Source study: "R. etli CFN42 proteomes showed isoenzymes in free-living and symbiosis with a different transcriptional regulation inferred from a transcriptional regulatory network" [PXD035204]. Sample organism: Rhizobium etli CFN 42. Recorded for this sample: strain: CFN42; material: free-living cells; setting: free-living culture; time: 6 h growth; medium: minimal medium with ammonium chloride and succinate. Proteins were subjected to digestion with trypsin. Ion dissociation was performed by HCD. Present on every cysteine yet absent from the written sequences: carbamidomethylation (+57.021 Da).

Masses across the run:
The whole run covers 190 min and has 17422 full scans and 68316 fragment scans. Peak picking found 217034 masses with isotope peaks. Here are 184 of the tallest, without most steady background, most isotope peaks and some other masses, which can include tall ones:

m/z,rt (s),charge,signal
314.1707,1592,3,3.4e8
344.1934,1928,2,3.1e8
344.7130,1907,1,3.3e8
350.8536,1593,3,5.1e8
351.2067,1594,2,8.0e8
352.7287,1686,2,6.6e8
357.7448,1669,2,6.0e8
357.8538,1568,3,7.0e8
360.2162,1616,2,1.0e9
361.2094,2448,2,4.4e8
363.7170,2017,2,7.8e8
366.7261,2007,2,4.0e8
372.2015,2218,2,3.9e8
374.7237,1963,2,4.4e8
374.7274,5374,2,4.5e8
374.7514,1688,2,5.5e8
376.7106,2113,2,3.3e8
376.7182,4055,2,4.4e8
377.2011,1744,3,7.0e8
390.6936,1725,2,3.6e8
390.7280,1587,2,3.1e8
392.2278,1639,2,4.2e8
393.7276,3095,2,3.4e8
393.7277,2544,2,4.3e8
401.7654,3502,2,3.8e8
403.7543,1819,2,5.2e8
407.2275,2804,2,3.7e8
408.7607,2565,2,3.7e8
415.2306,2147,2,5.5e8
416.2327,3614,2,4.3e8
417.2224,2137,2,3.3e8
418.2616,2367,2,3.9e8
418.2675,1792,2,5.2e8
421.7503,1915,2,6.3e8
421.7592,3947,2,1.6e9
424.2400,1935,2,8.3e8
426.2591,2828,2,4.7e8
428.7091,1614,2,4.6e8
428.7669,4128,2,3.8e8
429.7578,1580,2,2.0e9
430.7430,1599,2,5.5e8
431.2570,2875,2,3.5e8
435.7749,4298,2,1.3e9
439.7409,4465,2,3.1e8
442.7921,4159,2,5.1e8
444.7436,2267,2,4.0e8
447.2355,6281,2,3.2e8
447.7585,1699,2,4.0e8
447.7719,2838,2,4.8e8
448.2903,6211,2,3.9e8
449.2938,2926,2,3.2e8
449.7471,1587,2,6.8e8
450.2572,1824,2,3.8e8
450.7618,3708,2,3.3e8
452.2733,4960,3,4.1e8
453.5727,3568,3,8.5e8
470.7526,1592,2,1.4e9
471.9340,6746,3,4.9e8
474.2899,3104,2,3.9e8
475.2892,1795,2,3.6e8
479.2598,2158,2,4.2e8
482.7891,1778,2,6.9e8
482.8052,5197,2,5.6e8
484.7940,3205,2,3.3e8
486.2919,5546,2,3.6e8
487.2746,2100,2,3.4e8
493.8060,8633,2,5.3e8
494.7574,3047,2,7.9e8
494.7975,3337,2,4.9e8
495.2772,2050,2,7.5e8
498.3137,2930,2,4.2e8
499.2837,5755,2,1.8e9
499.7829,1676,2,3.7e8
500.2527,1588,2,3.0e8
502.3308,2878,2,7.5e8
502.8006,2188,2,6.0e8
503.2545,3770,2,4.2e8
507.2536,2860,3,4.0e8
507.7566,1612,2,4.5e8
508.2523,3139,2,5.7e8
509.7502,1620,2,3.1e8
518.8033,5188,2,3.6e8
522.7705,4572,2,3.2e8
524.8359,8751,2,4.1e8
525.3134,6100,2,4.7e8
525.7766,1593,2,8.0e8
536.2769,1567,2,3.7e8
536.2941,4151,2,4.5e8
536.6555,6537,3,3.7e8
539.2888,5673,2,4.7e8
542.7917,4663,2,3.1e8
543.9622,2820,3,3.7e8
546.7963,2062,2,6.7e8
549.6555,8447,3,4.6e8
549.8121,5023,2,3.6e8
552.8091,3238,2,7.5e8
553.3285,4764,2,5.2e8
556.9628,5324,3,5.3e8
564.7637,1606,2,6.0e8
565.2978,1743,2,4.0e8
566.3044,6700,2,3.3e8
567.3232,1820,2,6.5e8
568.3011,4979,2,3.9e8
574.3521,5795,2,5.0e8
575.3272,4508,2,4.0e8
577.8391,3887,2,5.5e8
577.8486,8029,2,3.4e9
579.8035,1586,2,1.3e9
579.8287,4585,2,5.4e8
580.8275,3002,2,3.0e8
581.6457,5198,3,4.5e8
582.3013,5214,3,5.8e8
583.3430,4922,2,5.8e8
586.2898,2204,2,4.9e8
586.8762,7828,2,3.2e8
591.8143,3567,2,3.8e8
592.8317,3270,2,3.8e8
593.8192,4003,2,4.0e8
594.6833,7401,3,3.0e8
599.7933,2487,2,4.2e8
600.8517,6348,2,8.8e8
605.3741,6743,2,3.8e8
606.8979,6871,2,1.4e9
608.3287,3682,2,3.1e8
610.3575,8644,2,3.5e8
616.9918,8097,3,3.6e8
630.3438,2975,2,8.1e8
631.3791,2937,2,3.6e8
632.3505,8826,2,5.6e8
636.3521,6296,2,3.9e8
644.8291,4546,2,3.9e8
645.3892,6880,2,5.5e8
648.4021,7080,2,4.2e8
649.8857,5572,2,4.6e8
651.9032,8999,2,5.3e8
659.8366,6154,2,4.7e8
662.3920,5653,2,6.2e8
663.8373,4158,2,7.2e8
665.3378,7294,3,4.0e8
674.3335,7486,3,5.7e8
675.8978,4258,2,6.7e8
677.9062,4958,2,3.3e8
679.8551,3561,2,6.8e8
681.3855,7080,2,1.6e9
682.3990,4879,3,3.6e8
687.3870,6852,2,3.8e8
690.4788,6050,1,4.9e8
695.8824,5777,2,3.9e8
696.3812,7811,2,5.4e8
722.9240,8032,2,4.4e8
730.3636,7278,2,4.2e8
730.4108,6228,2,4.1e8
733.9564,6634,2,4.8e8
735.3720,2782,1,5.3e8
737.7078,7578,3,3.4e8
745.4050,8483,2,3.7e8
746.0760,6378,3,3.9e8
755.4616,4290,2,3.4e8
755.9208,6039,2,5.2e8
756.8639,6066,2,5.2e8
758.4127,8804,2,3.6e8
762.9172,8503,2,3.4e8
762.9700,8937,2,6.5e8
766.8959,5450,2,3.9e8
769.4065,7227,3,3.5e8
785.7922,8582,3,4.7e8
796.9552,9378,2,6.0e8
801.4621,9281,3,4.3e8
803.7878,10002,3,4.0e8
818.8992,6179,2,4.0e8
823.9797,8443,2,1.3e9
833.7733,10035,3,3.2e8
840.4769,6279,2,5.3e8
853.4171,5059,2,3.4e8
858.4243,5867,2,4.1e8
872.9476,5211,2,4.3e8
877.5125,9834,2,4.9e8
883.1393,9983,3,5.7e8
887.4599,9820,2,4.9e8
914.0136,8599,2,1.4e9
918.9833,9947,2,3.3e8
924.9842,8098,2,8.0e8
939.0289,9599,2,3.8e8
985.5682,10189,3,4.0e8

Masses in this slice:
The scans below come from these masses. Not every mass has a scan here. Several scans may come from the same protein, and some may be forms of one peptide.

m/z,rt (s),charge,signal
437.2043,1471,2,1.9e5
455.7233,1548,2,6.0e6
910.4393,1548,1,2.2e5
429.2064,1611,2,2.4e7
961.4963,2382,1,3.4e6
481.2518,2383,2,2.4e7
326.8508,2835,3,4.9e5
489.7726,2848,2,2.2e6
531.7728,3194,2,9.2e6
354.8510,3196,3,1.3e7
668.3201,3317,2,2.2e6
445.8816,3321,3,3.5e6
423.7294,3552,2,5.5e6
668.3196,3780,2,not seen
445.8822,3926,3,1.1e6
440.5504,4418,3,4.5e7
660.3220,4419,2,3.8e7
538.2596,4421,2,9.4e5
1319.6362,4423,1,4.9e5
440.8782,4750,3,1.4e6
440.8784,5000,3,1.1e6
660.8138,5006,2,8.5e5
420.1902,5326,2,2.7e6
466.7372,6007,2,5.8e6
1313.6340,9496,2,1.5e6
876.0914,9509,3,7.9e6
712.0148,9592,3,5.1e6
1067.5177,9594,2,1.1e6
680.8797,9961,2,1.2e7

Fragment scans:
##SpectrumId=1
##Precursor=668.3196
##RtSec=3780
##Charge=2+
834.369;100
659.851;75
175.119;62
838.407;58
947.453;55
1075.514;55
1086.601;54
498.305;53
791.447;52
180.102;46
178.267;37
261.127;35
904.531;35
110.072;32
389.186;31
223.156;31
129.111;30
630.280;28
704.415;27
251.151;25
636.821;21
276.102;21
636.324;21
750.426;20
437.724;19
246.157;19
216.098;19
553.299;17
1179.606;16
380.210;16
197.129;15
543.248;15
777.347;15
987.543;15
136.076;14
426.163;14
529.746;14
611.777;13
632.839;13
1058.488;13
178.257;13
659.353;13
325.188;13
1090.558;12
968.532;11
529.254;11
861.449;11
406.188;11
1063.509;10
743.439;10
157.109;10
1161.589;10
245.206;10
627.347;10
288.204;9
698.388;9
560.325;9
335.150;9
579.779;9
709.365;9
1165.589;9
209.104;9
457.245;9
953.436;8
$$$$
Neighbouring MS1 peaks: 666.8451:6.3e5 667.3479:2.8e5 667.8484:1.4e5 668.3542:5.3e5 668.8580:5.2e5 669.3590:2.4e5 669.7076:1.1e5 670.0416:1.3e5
Fragment matches:
mz,ion
110.072,Imm-H
157.109,y1-H2O
175.119,y1
197.129,b2-CH4SO
261.127,b2
325.188,b3-CH4SO
335.150,y2
389.186,b3
406.188,y3
529.254,y9-H2O(2+)
529.746,y9-NH3(2+)
543.248,y4
579.779,y10-CH4SO(2+)
611.777,y10(2+)
630.280,y5
636.324,prec-CH4SO(2+)
636.821,prec-CH4SO(2+) 13C
777.347,y6
834.369,y7
947.453,y8
1058.488,y9-NH3
1075.514,y9
Interpretation: IM[Oxidation]QLGFSHACR
Confidence in the match: 99%
Probable second peptide in the scan: RLIDEAYTQAR [z=2] - y2 246.157, b4 498.305, b5 627.347, b6 698.388, y6 709.365, y7 838.407, b7 861.449, y8 953.436, b9 1090.558, b10 1161.589, y10 1179.606

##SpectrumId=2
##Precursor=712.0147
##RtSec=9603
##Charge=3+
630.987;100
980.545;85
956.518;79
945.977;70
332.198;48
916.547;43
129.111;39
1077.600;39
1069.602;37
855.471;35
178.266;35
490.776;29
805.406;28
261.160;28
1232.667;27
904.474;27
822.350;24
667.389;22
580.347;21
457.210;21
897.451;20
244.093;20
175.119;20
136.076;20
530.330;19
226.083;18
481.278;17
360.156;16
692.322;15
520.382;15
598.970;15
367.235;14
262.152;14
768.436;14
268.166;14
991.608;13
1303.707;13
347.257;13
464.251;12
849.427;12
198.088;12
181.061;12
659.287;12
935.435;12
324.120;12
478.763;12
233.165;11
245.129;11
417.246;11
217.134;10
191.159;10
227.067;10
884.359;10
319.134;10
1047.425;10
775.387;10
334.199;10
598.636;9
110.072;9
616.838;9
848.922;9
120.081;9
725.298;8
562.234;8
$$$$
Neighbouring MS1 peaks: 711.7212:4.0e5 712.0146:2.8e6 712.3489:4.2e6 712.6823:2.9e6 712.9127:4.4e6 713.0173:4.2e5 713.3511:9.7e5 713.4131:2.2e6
Fragment matches:
mz,ion
110.072,Imm-H
120.081,Imm-F
136.076,Imm-Y
175.119,y1
226.083,b2-H2O
227.067,b2-NH3
244.093,b2
324.120,b3-NH3
334.199,y5(2+)
360.156,PFD internal
417.246,y3
457.210,DPPF internal
478.763,y8(2+)
530.330,y4
562.234,PFDMA internal
598.636,y15(3+)
598.970,y15(3+) 13C
616.838,y10(2+)
630.987,y16(3+)
659.287,PPFDMA internal
667.389,y5
725.298,PFDMAY internal
768.436,y6
775.387,y13(2+)
848.922,y14(2+)
849.427,y14(2+) 13C
855.471,y7
884.359,b8-H2O
897.451,y15(2+)
945.977,y16(2+)
956.518,y8
1047.425,b9-H2O
1069.602,y9
1232.667,y10
1303.707,y11
Interpretation: QDPPFDMAYITSTHLLER
Confidence in the match: 99%

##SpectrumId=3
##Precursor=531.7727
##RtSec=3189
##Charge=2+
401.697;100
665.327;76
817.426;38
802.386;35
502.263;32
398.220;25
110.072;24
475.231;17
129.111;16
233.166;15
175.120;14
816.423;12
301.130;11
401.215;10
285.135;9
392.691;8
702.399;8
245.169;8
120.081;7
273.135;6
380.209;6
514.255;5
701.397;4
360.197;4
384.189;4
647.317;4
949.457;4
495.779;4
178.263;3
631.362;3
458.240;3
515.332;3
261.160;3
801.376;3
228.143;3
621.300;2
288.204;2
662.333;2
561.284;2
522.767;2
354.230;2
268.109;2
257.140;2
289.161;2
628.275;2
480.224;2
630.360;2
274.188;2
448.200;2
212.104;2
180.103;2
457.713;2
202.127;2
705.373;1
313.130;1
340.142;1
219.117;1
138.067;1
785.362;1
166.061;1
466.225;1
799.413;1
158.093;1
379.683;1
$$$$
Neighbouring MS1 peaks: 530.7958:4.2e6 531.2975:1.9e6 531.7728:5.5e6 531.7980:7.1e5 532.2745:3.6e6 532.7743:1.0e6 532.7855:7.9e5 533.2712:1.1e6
Fragment matches:
mz,ion
110.072,Imm-H
120.081,Imm-F
158.093,y1-NH3
175.120,y1
233.166,a2
257.140,FH-CO internal
261.160,b2
273.135,HY-CO internal
285.135,FH internal
301.130,HY internal
380.209,b3-H2O
384.189,y3-NH3
392.691,y6-H2O(2+)
398.220,b3
401.215,y3
401.697,y6(2+)
448.200,FHY internal
466.225,y7-H2O(2+)
475.231,y7(2+)
502.263,y4
522.767,prec-H2O(2+)
561.284,b4
647.317,y5-H2O
662.333,b5
665.327,y5
785.362,y6-NH3
802.386,y6
949.457,y7
Interpretation: LFHYTPER
Confidence in the match: 99%

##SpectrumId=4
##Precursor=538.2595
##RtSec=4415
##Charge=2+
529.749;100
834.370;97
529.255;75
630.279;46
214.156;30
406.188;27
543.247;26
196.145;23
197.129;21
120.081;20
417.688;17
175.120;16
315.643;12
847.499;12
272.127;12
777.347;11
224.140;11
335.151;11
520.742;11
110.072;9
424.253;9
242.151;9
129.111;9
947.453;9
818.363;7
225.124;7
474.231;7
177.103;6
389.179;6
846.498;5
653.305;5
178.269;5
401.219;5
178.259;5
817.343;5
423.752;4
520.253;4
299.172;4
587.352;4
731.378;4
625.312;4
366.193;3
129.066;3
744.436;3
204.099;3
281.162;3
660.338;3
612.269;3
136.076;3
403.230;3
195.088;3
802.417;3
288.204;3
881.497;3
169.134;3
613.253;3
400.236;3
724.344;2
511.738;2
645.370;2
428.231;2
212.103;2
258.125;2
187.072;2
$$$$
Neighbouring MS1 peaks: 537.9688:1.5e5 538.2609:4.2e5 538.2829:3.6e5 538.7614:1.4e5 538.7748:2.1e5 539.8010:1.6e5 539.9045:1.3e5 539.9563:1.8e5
Relative to scan 1, the neutral mass is about 260.12 Da lighter. The peaks in common include scan 1's y1, y2, y3, y4, y5, y6, y7 and y8.
Fragment matches:
mz,ion
110.072,Imm-H
120.081,Imm-F
175.120,y1
214.156,a2
224.140,b2-H2O
225.124,b2-NH3
242.151,b2
272.127,y4(2+)
281.162,b3-H2O
299.172,b3
315.643,y5(2+)
335.151,y2
389.179,y6(2+)
406.188,y3
417.688,y7(2+)
428.231,b4-H2O
474.231,y8(2+)
529.255,prec-H2O(2+)
529.749,prec-NH3(2+)
543.247,y4
612.269,y5-H2O
613.253,y5-NH3
630.279,y5
653.305,b6-NH3
724.344,b7-NH3
777.347,y6
817.343,y7-NH3
834.370,y7
947.453,y8
Interpretation: QLGFSHACR
Confidence in the match: 99%

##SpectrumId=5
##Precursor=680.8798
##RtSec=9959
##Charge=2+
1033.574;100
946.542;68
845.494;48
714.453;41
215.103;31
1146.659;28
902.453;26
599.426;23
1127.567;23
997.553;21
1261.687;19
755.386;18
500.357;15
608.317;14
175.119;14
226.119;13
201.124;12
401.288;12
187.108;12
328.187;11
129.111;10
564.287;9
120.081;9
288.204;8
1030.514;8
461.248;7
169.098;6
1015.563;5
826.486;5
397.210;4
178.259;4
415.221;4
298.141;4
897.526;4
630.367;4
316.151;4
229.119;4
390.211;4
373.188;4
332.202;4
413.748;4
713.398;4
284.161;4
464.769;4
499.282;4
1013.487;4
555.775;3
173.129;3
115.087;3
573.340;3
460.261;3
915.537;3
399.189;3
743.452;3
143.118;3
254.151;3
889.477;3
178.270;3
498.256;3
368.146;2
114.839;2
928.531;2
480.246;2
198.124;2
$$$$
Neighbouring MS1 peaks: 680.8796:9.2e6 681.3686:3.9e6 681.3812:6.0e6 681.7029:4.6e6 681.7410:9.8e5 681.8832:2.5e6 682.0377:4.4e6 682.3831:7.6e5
Fragment matches:
mz,ion
173.129,LS-CO internal
175.119,y1
187.108,a2
201.124,LS internal
215.103,b2
229.119,DL internal
288.204,y2
298.141,DLS-H2O internal
316.151,DLS internal
328.187,b3
397.210,b4-H2O
401.288,y3
415.221,b4
464.769,y8-H2O(2+)
498.256,b5-H2O
500.357,y4
599.426,y5
714.453,y6
845.494,y7
928.531,y8-H2O
946.542,y8
1015.563,y9-H2O
1033.574,y9
1146.659,y10
1261.687,y11
Interpretation: VDLSTMDVVLLR
Confidence in the match: 99%

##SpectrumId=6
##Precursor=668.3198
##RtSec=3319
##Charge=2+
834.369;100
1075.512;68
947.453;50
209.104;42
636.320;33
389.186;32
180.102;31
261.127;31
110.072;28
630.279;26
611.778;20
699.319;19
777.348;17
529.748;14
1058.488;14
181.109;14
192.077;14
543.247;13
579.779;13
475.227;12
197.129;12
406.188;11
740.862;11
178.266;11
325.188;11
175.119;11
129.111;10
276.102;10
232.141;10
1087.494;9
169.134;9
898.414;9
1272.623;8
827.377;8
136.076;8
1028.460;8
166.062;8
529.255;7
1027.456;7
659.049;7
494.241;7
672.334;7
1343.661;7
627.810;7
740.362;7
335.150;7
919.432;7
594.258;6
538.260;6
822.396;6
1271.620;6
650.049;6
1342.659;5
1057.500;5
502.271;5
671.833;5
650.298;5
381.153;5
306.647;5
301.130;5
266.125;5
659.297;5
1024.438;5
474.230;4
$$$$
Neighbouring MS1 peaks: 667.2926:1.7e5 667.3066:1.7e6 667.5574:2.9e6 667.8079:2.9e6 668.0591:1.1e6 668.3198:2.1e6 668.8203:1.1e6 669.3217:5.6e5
Same precursor as scan 1, but 8 min earlier. The peaks in common include scan 1's y3, y4, y5, y6, y7, y8, y9 and y10(2+).
Fragment matches:
mz,ion
110.072,Imm-H
175.119,y1
181.109,HA-CO internal
197.129,b2-CH4SO
209.104,HA internal
261.127,b2
276.102,M[Oxidation]Q internal
325.188,b3-CH4SO
335.150,y2
389.186,b3
406.188,y3
474.230,y8(2+)
502.271,b4
529.255,y9-H2O(2+)
529.748,y9-NH3(2+)
538.260,y9(2+)
543.247,y4
579.779,y10-CH4SO(2+)
611.778,y10(2+)
630.279,y5
636.320,prec-CH4SO(2+)
777.348,y6
834.369,y7
947.453,y8
1057.500,y9-H2O
1058.488,y9-NH3
1075.512,y9
Interpretation: IM[Oxidation]QLGFSHACR
Confidence in the match: 99%

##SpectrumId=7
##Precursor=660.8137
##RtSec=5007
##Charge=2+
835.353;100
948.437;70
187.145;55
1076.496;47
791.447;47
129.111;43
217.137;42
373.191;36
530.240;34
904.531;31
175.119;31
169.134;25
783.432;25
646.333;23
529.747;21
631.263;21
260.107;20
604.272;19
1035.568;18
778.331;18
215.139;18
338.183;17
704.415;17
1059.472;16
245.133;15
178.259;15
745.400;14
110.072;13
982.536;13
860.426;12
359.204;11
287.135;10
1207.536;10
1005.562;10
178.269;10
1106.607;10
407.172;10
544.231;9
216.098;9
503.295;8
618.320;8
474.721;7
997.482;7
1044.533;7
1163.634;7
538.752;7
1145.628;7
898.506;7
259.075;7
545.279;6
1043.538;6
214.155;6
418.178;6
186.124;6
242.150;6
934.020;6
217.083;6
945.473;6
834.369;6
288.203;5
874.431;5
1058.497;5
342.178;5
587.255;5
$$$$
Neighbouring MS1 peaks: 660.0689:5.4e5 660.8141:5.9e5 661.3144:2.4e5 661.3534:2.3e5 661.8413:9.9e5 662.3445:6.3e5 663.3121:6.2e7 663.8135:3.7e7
Fragment matches: nothing assigned
Interpretation: unknown

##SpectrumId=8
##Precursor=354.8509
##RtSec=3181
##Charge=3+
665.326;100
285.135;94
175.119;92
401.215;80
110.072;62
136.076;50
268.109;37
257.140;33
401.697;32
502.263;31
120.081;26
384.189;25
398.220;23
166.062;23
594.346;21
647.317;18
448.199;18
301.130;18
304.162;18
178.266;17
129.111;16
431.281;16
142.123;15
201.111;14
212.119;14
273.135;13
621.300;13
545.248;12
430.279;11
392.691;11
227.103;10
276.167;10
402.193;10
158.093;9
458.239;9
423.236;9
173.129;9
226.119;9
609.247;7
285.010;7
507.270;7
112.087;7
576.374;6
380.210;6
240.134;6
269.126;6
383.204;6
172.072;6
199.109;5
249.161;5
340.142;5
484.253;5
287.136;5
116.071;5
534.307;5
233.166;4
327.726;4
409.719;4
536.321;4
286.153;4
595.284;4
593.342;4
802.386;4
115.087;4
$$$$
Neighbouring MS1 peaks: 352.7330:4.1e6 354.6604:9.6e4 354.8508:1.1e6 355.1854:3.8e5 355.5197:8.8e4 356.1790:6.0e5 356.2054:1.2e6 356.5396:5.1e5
Same neutral mass as scan 3, at another charge and at about the same time. The peaks in common include that scan's b3, y1, y3, y4, y5, y6 and y6(2+).
Fragment matches:
mz,ion
110.072,Imm-H
112.087,Imm-R-NH3
120.081,Imm-F
136.076,Imm-Y
158.093,y1-NH3
175.119,y1
199.109,TP internal
201.111,y3(2+)
227.103,PE internal
233.166,a2
257.140,FH-CO internal
273.135,HY-CO internal
285.135,FH internal
286.153,y2-H2O
287.136,y2-NH3
301.130,HY internal
304.162,y2
380.210,b3-H2O
383.204,y3-H2O
384.189,y3-NH3
392.691,y6-H2O(2+)
398.220,b3
401.215,y3
401.697,y6(2+)
448.199,FHY internal
484.253,y4-H2O
502.263,y4
647.317,y5-H2O
665.326,y5
802.386,y6
Interpretation: LFHYTPER
Confidence in the match: 99%

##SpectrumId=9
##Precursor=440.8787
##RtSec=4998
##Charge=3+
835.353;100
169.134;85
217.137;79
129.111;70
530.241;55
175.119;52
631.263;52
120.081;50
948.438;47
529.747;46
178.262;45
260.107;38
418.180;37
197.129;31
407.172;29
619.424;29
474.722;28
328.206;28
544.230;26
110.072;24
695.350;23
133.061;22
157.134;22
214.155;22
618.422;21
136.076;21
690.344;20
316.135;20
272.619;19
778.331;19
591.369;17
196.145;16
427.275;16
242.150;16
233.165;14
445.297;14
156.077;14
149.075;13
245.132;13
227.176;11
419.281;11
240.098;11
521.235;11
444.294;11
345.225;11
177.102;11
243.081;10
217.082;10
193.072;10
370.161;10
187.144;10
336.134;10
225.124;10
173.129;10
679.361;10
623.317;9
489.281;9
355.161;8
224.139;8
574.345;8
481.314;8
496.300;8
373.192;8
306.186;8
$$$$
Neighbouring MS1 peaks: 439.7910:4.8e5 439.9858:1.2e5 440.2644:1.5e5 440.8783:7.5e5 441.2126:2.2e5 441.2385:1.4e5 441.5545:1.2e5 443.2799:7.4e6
Fragment matches: nothing assigned
Interpretation: unknown

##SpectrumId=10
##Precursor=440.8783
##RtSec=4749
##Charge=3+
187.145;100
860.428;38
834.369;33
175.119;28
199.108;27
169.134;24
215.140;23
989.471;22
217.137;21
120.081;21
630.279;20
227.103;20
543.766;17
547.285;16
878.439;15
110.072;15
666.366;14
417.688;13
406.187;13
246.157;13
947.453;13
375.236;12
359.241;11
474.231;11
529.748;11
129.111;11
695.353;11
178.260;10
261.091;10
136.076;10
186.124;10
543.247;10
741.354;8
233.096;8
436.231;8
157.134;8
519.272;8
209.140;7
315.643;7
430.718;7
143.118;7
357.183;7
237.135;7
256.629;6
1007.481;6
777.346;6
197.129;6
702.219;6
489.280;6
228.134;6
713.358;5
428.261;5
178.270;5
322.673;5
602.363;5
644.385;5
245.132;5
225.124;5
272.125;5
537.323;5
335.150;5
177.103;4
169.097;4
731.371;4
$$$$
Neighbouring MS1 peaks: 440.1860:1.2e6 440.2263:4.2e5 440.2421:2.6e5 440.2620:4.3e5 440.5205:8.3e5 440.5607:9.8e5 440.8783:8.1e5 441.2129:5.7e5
Against scan 1, this peptide measures about 15.01 Da lighter. Recurring here: scan 1's y1, y2, y3, y4, y5, y6, y7 and y8.
Fragment matches:
mz,ion
110.072,Imm-H
120.081,Imm-F
175.119,y1
217.137,a2
245.132,b2
272.125,y4(2+)
315.643,y5(2+)
335.150,y2
406.187,y3
417.688,y7(2+)
474.231,y8(2+)
529.748,y9-H2O(2+)
543.247,y4
630.279,y5
777.346,y6
834.369,y7
947.453,y8
Interpretation: IMQ[Deamidated]LGFSHACR
Confidence in the match: 98%

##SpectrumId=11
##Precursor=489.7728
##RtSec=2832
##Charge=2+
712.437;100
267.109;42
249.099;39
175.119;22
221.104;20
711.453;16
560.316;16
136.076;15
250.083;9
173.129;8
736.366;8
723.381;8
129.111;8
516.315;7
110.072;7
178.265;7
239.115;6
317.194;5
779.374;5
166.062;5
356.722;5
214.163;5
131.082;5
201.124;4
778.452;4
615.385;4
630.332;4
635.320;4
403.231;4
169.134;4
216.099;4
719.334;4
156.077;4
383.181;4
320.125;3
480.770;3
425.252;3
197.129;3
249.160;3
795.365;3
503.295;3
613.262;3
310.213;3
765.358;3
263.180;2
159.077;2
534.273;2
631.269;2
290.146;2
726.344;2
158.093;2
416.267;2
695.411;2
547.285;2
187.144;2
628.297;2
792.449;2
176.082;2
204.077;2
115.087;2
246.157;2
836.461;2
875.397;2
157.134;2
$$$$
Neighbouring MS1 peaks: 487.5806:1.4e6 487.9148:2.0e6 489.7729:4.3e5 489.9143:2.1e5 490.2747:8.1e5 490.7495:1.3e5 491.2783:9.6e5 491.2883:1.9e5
Fragment matches:
mz,ion
110.072,Imm-H
158.093,y1-NH3
169.134,PV-CO internal
175.119,y1
197.129,PV internal
239.115,a2
249.099,b2-H2O
267.109,b2
290.146,y2
310.213,PVL internal
356.722,y6(2+)
403.231,y3
425.252,y7(2+)
480.770,prec-H2O(2+)
516.315,y4
615.385,y5
695.411,y6-NH3
712.437,y6
Interpretation: EHPVLLN[Deamidated]R
Confidence in the match: 99%

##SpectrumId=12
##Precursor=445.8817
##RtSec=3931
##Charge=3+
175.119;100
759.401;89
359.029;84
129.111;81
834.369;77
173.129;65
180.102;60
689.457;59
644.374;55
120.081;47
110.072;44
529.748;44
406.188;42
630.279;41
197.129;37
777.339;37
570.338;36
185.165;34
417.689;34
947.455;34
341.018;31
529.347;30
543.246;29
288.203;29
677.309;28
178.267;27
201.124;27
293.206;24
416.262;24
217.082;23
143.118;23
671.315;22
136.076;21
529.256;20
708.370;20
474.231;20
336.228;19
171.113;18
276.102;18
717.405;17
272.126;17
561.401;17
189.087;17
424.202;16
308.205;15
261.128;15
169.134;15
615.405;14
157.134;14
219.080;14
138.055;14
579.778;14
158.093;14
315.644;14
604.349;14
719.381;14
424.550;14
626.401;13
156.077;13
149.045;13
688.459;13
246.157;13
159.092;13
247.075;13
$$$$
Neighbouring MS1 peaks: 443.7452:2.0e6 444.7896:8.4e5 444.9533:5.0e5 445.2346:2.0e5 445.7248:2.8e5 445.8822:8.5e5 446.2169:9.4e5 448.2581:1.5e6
The same neutral mass as scan 1, in a different charge state, but 3 min later. The peaks in common include scan 1's b2, y1, y3, y4, y5, y7 and y8.
Fragment matches:
mz,ion
110.072,Imm-H
120.081,Imm-F
158.093,y1-NH3
175.119,y1
197.129,b2-CH4SO
261.128,b2
272.126,y4(2+)
315.644,y5(2+)
406.188,y3
417.689,y7(2+)
424.550,prec-CH4SO(3+)
474.231,y8(2+)
529.256,y9-H2O(2+)
529.748,y9-NH3(2+)
543.246,y4
630.279,y5
834.369,y7
947.455,y8
Interpretation: IM[Oxidation]QLGFSHACR
Confidence in the match: 99%

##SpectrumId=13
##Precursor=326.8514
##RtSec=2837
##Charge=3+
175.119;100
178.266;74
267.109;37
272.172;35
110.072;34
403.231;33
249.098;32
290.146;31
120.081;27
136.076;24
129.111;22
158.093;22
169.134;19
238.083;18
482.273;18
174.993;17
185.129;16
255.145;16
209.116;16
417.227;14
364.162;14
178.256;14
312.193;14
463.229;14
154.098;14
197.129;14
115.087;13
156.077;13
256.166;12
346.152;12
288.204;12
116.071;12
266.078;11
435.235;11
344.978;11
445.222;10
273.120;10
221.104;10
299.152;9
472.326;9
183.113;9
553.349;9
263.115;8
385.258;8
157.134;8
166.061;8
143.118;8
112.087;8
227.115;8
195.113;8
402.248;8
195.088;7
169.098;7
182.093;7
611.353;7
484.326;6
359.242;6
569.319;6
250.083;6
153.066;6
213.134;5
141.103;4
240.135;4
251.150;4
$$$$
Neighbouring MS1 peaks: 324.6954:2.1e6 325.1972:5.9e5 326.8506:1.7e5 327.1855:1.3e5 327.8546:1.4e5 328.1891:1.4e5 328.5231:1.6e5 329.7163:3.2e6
The same neutral mass as scan 11, in a different charge state and at about the same time. Shared peaks include that scan's b2, y1, y2 and y3.
Fragment matches:
mz,ion
110.072,Imm-H
112.087,Imm-R-NH3
158.093,y1-NH3
175.119,y1
249.098,b2-H2O
267.109,b2
273.120,y2-NH3
290.146,y2
346.152,b3-H2O
364.162,b3
403.231,y3
435.235,a4
445.222,b4-H2O
463.229,b4
Interpretation: EHPVLLN[Deamidated]R
Confidence in the match: 99%

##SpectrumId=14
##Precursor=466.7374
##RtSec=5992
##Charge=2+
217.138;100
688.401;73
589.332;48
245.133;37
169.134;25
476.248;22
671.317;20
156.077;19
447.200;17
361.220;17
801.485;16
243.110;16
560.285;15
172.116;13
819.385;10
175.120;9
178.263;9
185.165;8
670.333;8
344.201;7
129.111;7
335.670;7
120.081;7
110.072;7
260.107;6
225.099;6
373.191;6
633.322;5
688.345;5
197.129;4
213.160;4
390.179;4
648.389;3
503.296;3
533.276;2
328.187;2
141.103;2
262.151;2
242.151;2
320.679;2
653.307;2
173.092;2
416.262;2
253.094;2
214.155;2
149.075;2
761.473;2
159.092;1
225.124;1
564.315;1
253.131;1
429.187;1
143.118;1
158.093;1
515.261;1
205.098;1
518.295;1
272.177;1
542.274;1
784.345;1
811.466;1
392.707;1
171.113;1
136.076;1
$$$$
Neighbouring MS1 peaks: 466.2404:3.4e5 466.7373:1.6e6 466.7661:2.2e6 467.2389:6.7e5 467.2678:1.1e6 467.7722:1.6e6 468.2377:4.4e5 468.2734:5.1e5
Fragment matches:
mz,ion
110.072,Imm-H
120.081,Imm-F
143.118,LG-CO internal
156.077,y1
171.113,LG internal
205.098,GF internal
214.155,QL-CO internal
217.138,a2
225.099,y2-H2O
242.151,QL internal
243.110,y2
245.133,b2
260.107,MQ internal
335.670,y6-H2O(2+)
373.191,b3
390.179,y3
429.187,y4-H2O
447.200,y4
542.274,y5-H2O
560.285,y5
670.333,y6-H2O
671.317,y6-NH3
688.345,y6
819.385,y7
Interpretation: IMQLGFSH
Confidence in the match: 99%

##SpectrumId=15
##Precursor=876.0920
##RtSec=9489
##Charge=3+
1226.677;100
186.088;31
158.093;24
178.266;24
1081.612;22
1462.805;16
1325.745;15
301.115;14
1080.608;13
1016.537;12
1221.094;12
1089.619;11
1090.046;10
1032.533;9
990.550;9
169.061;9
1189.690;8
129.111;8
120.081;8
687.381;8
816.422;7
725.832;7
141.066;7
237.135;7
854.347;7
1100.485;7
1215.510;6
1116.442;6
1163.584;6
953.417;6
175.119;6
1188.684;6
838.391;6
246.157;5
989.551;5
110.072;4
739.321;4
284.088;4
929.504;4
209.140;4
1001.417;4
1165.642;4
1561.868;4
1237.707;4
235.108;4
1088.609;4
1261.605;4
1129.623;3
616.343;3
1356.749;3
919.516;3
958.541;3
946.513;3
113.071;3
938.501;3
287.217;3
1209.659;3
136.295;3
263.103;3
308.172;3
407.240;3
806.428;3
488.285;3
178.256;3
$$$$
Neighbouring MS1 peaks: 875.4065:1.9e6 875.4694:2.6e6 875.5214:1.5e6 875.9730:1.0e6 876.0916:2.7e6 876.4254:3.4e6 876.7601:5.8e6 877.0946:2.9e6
Fragment matches:
mz,ion
110.072,Imm-H
120.081,Imm-F
158.093,a2
169.061,b2-NH3
175.119,y1
186.088,b2
209.140,VH-CO internal
235.108,DF-CO internal
237.135,VH internal
246.157,y2
263.103,DF internal
284.088,b3-NH3
301.115,b3
308.172,AVH internal
407.240,AVHV internal
488.285,y4
616.343,y5
687.381,y6
816.422,y7
929.504,y8
946.513,y17(2+)
1016.537,y9
1032.533,y19(2+)
1090.046,y20(2+)
1129.623,y10
1163.584,y21(2+)
1209.659,y11-NH3
1221.094,y22(2+)
1226.677,y11
1325.745,y12
1462.805,y13
1561.868,y14
Interpretation: NADFDGDQMAVHVPLSLEAQLEAR
Confidence in the match: 99%

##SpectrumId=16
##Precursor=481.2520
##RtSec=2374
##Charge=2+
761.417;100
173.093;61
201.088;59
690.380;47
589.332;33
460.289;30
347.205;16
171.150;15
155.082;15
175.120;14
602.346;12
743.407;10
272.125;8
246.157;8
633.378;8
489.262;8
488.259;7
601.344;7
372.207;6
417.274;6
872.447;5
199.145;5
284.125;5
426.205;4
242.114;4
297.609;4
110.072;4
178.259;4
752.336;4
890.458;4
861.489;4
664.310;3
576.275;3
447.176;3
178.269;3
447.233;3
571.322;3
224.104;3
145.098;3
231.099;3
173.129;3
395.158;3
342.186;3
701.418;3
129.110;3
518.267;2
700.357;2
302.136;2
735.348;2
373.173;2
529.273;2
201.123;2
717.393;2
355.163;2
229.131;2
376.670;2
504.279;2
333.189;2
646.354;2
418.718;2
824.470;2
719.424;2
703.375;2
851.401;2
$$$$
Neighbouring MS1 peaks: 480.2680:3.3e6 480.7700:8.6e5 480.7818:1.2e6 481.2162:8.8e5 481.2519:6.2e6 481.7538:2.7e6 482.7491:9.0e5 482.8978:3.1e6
Fragment matches:
mz,ion
173.093,a2
175.120,y1
201.088,b2
229.131,y2-NH3
231.099,TE internal
246.157,y2
272.125,b3
284.125,EAT-H2O internal
302.136,EAT internal
347.205,y3
355.163,b4-H2O
372.207,y7-H2O(2+)
373.173,b4
460.289,y4
571.322,y5-H2O
589.332,y5
690.380,y6
743.407,y7-H2O
761.417,y7
872.447,y8-H2O
890.458,y8
Interpretation: AEATELTAR
Confidence in the match: 99%

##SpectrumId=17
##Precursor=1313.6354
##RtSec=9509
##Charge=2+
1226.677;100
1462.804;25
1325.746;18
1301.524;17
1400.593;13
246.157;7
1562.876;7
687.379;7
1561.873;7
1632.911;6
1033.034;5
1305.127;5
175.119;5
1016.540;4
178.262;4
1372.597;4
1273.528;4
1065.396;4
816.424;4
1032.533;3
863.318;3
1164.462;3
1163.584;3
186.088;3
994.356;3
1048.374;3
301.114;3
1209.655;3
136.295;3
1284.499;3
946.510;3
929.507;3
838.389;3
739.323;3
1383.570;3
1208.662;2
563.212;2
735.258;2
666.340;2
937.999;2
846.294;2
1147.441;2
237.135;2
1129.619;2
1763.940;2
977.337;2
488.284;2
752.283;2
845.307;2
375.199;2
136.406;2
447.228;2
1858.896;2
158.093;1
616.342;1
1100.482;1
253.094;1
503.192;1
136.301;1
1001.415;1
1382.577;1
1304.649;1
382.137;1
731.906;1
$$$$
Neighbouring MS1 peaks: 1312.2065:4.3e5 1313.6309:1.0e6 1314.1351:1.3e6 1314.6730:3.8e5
Same neutral mass as scan 15, at another charge and at about the same time. The peaks in common include that scan's y10, y11, y12, y13, y14, y17(2+), y19(2+) and y21(2+).
Fragment matches:
mz,ion
158.093,a2
175.119,y1
186.088,b2
237.135,VH internal
246.157,y2
301.114,b3
375.199,y3
488.284,y4
563.212,b5
616.342,y5
687.379,y6
731.906,y13(2+)
735.258,b7
816.424,y7
845.307,b8-H2O
846.294,b8-NH3
863.318,b8
929.507,y8
937.999,y17-NH3(2+)
946.510,y17(2+)
977.337,b9-NH3
994.356,b9
1016.540,y9
1032.533,y19(2+)
1033.034,y19(2+) 13C
1048.374,b10-NH3
1065.396,b10
1129.619,y10
1147.441,b11-NH3
1163.584,y21(2+)
1164.462,b11
1208.662,y11-H2O
1209.655,y11-NH3
1226.677,y11
1273.528,a12
1284.499,b12-NH3
1301.524,b12
1305.127,prec-NH3(2+)
1325.746,y12
1372.597,a13
1382.577,b13-H2O
1383.570,b13-NH3
1400.593,b13
1462.804,y13
1561.873,y14
1562.876,y14 13C
1632.911,y15
1763.940,y16
Interpretation: NADFDGDQMAVHVPLSLEAQLEAR
Confidence in the match: 99%

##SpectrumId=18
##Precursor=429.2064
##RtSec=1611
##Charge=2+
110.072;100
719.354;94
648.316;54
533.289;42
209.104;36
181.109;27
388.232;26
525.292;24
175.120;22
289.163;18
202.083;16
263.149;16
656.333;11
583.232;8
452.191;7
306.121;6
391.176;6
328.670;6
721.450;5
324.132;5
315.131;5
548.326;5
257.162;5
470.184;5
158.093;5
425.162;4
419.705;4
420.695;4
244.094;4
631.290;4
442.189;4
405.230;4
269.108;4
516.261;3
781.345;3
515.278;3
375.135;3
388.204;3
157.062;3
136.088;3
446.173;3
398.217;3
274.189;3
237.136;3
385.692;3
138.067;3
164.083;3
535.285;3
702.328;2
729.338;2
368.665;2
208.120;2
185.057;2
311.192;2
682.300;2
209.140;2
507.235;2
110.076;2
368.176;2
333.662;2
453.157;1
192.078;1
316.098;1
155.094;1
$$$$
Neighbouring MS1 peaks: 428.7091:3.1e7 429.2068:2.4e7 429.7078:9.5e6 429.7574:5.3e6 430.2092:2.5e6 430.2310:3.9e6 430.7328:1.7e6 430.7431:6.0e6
Fragment matches:
mz,ion
110.072,Imm-H
158.093,y1-NH3
175.120,y1
185.057,b2-NH3
202.083,b2
263.149,y5(2+)
289.163,y3
316.098,b3-NH3
328.670,y6(2+)
368.176,MHV internal
385.692,y7(2+)
388.232,y4
420.695,prec-NH3(2+)
442.189,a4
453.157,b4-NH3
470.184,b4
525.292,y5
656.333,y6
Interpretation: SNMHVGGR
Confidence in the match: 95%
Probable second peptide in the scan: HADQMVR [z=2] - b2 209.104, y2 274.189, b3 324.132, y3 405.230, b4 452.191, y4 533.289, b5 583.232, y5 648.316, b6 682.300, y6 719.354

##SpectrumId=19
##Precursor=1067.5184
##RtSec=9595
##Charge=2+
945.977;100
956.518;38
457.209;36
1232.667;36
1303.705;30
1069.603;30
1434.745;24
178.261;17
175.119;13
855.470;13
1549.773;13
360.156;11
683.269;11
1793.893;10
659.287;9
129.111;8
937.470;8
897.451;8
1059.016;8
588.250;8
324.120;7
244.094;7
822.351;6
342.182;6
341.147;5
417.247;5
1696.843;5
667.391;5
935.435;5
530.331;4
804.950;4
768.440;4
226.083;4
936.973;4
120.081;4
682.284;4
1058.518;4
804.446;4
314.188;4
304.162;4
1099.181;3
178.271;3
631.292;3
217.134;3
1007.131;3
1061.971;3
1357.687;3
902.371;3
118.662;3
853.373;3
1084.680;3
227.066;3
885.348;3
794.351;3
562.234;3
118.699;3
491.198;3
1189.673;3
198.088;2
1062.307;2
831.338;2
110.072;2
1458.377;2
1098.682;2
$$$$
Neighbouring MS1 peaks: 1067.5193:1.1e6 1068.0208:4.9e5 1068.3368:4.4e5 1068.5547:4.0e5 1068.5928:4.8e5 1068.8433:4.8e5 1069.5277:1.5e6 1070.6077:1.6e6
Same neutral mass as scan 2, at another charge and at about the same time. Shared peaks include scan 2's y6, y7, y8, y9, y10, y11, y15(2+) and y16(2+).
Fragment matches:
mz,ion
110.072,Imm-H
120.081,Imm-F
175.119,y1
226.083,b2-H2O
227.066,b2-NH3
244.094,b2
304.162,y2
324.120,b3-NH3
341.147,b3
342.182,PPF internal
360.156,PFD internal
417.247,y3
457.209,DPPF internal
491.198,PFDM internal
530.331,y4
562.234,PFDMA internal
588.250,PPFDM internal
659.287,PPFDMA internal
667.391,y5
682.284,b6-H2O
683.269,b6-NH3
768.440,y6
794.351,b14-NH3(2+)
831.338,b7
855.470,y7
885.348,b8-NH3
897.451,y15(2+)
902.371,b8
936.973,y16-H2O(2+)
937.470,y16-NH3(2+)
945.977,y16(2+)
956.518,y8
1058.518,prec-H2O(2+)
1059.016,prec-NH3(2+)
1069.603,y9
1232.667,y10
1303.705,y11
1434.745,y12
1549.773,y13
1696.843,y14
1793.893,y15
Interpretation: QDPPFDMAYITSTHLLER
Confidence in the match: 99%

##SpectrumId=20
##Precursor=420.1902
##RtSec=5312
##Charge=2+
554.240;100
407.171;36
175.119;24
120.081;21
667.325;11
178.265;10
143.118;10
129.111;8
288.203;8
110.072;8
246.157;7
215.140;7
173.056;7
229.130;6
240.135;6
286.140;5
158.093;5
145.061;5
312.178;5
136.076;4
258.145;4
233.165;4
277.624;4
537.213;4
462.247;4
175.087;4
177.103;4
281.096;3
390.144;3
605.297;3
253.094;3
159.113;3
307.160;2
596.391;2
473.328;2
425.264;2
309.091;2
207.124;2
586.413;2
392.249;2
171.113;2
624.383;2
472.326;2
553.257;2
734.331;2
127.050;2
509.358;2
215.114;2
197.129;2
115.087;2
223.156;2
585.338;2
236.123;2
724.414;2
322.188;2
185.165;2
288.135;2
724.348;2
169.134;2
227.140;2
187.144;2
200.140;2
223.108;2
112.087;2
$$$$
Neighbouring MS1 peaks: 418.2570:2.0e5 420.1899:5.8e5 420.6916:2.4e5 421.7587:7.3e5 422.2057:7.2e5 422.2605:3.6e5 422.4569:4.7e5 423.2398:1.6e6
Fragment matches: nothing assigned
Interpretation: unidentified

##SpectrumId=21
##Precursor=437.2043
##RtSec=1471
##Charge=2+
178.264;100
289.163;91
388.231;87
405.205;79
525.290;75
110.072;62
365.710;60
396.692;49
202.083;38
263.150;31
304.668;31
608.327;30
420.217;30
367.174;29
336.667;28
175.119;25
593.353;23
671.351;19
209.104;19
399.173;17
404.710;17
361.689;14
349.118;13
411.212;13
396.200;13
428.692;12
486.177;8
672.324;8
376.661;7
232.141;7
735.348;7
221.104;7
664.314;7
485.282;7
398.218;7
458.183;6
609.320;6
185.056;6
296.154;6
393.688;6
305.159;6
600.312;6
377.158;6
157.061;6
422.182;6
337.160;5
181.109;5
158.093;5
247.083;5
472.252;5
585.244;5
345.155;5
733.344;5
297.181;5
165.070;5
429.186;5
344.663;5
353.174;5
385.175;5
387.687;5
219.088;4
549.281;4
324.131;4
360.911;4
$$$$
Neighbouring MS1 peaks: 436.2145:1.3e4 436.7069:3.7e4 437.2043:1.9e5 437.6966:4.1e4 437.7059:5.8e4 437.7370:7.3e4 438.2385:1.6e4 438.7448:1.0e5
Relative to scan 18, the neutral mass is about 16.00 Da heavier. Recurring here: that scan's b2, y1, y3, y4, y5 and y5(2+). Moved by the same mass, divided by the ion's charge: scan 18's b4 to 486.177, y6 to 672.324, y6(2+) to 336.667, y7(2+) to 393.688.
Fragment matches:
mz,ion
110.072,Imm-H
158.093,y1-NH3
175.119,y1
185.056,b2-NH3
202.083,b2
232.141,y2
263.150,y5(2+)
289.163,y3
304.668,y6-CH4SO(2+)
336.667,y6(2+)
349.118,b3
361.689,y7-CH4SO(2+)
385.175,y7-NH3(2+)
388.231,y4
393.688,y7(2+)
405.205,prec-CH4SO(2+)
422.182,b4-CH4SO
428.692,prec-NH3(2+)
458.183,a4
486.177,b4
525.290,y5
585.244,b5
608.327,y6-CH4SO
672.324,y6
Interpretation: SNM[Oxidation]HVGGR
Confidence in the match: 99%
Probable second peptide in the scan: HADQM[Oxidation]VR [z=2] - b2 209.104, b3 324.131, y4 549.281, y5 664.314, y6 735.348

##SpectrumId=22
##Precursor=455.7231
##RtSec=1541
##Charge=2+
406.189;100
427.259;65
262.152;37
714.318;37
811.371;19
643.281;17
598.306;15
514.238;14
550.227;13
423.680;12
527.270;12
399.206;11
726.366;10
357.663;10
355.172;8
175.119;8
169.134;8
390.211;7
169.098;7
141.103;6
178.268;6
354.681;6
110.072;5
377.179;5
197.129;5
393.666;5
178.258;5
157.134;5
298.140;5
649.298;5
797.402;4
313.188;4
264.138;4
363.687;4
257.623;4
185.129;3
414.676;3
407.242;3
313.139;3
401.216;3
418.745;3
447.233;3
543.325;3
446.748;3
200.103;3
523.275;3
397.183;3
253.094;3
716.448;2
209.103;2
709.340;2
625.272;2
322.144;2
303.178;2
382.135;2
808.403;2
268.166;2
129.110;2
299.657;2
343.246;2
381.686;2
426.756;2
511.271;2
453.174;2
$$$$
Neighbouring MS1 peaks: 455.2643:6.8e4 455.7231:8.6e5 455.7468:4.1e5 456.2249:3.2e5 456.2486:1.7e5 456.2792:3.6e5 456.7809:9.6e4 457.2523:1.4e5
Fragment matches:
mz,ion
110.072,Imm-H
141.103,PA-CO internal
169.098,PA internal
169.134,a2
175.119,y1
197.129,b2
253.094,HD internal
257.623,y4(2+)
262.152,y2
268.166,b3
298.140,PAE internal
313.139,y5-H2O(2+)
322.144,y5(2+)
357.663,y6(2+)
377.179,y3
382.135,EHD internal
397.183,y7-H2O(2+)
406.189,y7(2+)
453.174,AEHD internal
514.238,y4
550.227,PAEHD internal
625.272,y5-H2O
643.281,y5
649.298,b6
714.318,y6
811.371,y7
Interpretation: VPAEHDSR
Confidence in the match: 99%

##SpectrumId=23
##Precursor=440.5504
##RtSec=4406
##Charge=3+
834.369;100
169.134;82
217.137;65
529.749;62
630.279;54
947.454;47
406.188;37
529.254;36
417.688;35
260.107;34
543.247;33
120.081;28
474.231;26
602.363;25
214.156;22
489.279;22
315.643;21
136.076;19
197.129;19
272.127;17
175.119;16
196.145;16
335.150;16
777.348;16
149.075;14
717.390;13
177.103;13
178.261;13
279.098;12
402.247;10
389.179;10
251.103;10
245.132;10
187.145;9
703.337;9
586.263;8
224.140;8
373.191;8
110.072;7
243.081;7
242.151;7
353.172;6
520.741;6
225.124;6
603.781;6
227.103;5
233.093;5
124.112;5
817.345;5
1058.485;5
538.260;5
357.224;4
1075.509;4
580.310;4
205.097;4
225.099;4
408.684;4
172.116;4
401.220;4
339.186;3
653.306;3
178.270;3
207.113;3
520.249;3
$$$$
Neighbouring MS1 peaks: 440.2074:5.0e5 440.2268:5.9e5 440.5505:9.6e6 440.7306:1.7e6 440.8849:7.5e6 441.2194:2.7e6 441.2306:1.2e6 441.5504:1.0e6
Compared with scan 10, this peptide measures about 0.98 Da lighter. Shared peaks include that scan's y4(2+), y5, y5(2+), y6, y7, y7(2+), y8 and y8(2+).
Fragment matches:
mz,ion
110.072,Imm-H
120.081,Imm-F
175.119,y1
177.103,GF-CO internal
205.097,GF internal
214.156,QL-CO internal
217.137,a2
225.099,SH internal
242.151,QL internal
245.132,b2
260.107,MQ internal
272.127,y4(2+)
315.643,y5(2+)
335.150,y2
373.191,b3
389.179,y6(2+)
406.188,y3
408.684,y7-H2O(2+)
417.688,y7(2+)
474.231,y8(2+)
529.254,y9-H2O(2+)
529.749,y9-NH3(2+)
538.260,y9(2+)
543.247,y4
603.781,y10(2+)
630.279,y5
777.348,y6
817.345,y7-NH3
834.369,y7
947.454,y8
1058.485,y9-NH3
1075.509,y9
Interpretation: IMQLGFSHACR
Confidence in the match: 99%
Probable second peptide in the scan: YDLSAVGR [z=2] - b2 279.098, y4 402.247, y5 489.279, y6 602.363, y7 717.390

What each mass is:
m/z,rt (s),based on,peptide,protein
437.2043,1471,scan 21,SNM[Oxidation]HVGGR,gshB
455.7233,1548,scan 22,VPAEHDSR,gshB
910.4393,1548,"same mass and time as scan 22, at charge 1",VPAEHDSR,gshB
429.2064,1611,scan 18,SNMHVGGR,gshB
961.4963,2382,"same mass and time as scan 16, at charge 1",AEATELTAR,gshB
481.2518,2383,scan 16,AEATELTAR,gshB
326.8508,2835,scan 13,EHPVLLN[Deamidated]R,rpoC
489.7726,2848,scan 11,EHPVLLN[Deamidated]R,rpoC
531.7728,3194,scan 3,LFHYTPER,gshB
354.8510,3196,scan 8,LFHYTPER,gshB
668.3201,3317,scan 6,IM[Oxidation]QLGFSHACR,rpoC
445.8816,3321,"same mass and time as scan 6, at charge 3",IM[Oxidation]QLGFSHACR,rpoC
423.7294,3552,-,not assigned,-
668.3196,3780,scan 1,IM[Oxidation]QLGFSHACR,rpoC
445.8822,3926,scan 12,IM[Oxidation]QLGFSHACR,rpoC
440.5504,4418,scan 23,IMQLGFSHACR,rpoC
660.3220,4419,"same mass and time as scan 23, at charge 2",IMQLGFSHACR,rpoC
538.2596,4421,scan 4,QLGFSHACR,rpoC
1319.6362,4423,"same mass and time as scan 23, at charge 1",IMQLGFSHACR,rpoC
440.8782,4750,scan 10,IMQ[Deamidated]LGFSHACR,rpoC
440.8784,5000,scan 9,not assigned,-
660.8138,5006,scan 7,not assigned,-
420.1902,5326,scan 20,not assigned,-
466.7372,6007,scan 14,IMQLGFSH,rpoC
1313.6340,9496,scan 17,NADFDGDQMAVHVPLSLEAQLEAR,rpoC
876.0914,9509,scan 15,NADFDGDQMAVHVPLSLEAQLEAR,rpoC
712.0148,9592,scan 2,QDPPFDMAYITSTHLLER,gshB
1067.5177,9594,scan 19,QDPPFDMAYITSTHLLER,gshB
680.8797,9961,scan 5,VDLSTMDVVLLR,gshB

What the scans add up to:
- Scans 1, 4, 6, 10, 11, 12, 13, 14, 15, 17 and 23: 5 peptides of DNA-directed RNA polymerase subunit beta' (rpoC, Q2K9M3). These scans cover residues 420-427, 460-483 and 624-634 of its 1402 residues.
- Scans 2, 3, 5, 8, 16, 18, 19, 21 and 22: 6 peptides of Glutathione synthetase (gshB, Q2KDE2). These scans cover residues 38-45, 78-107 and 227-251 of its 315 residues.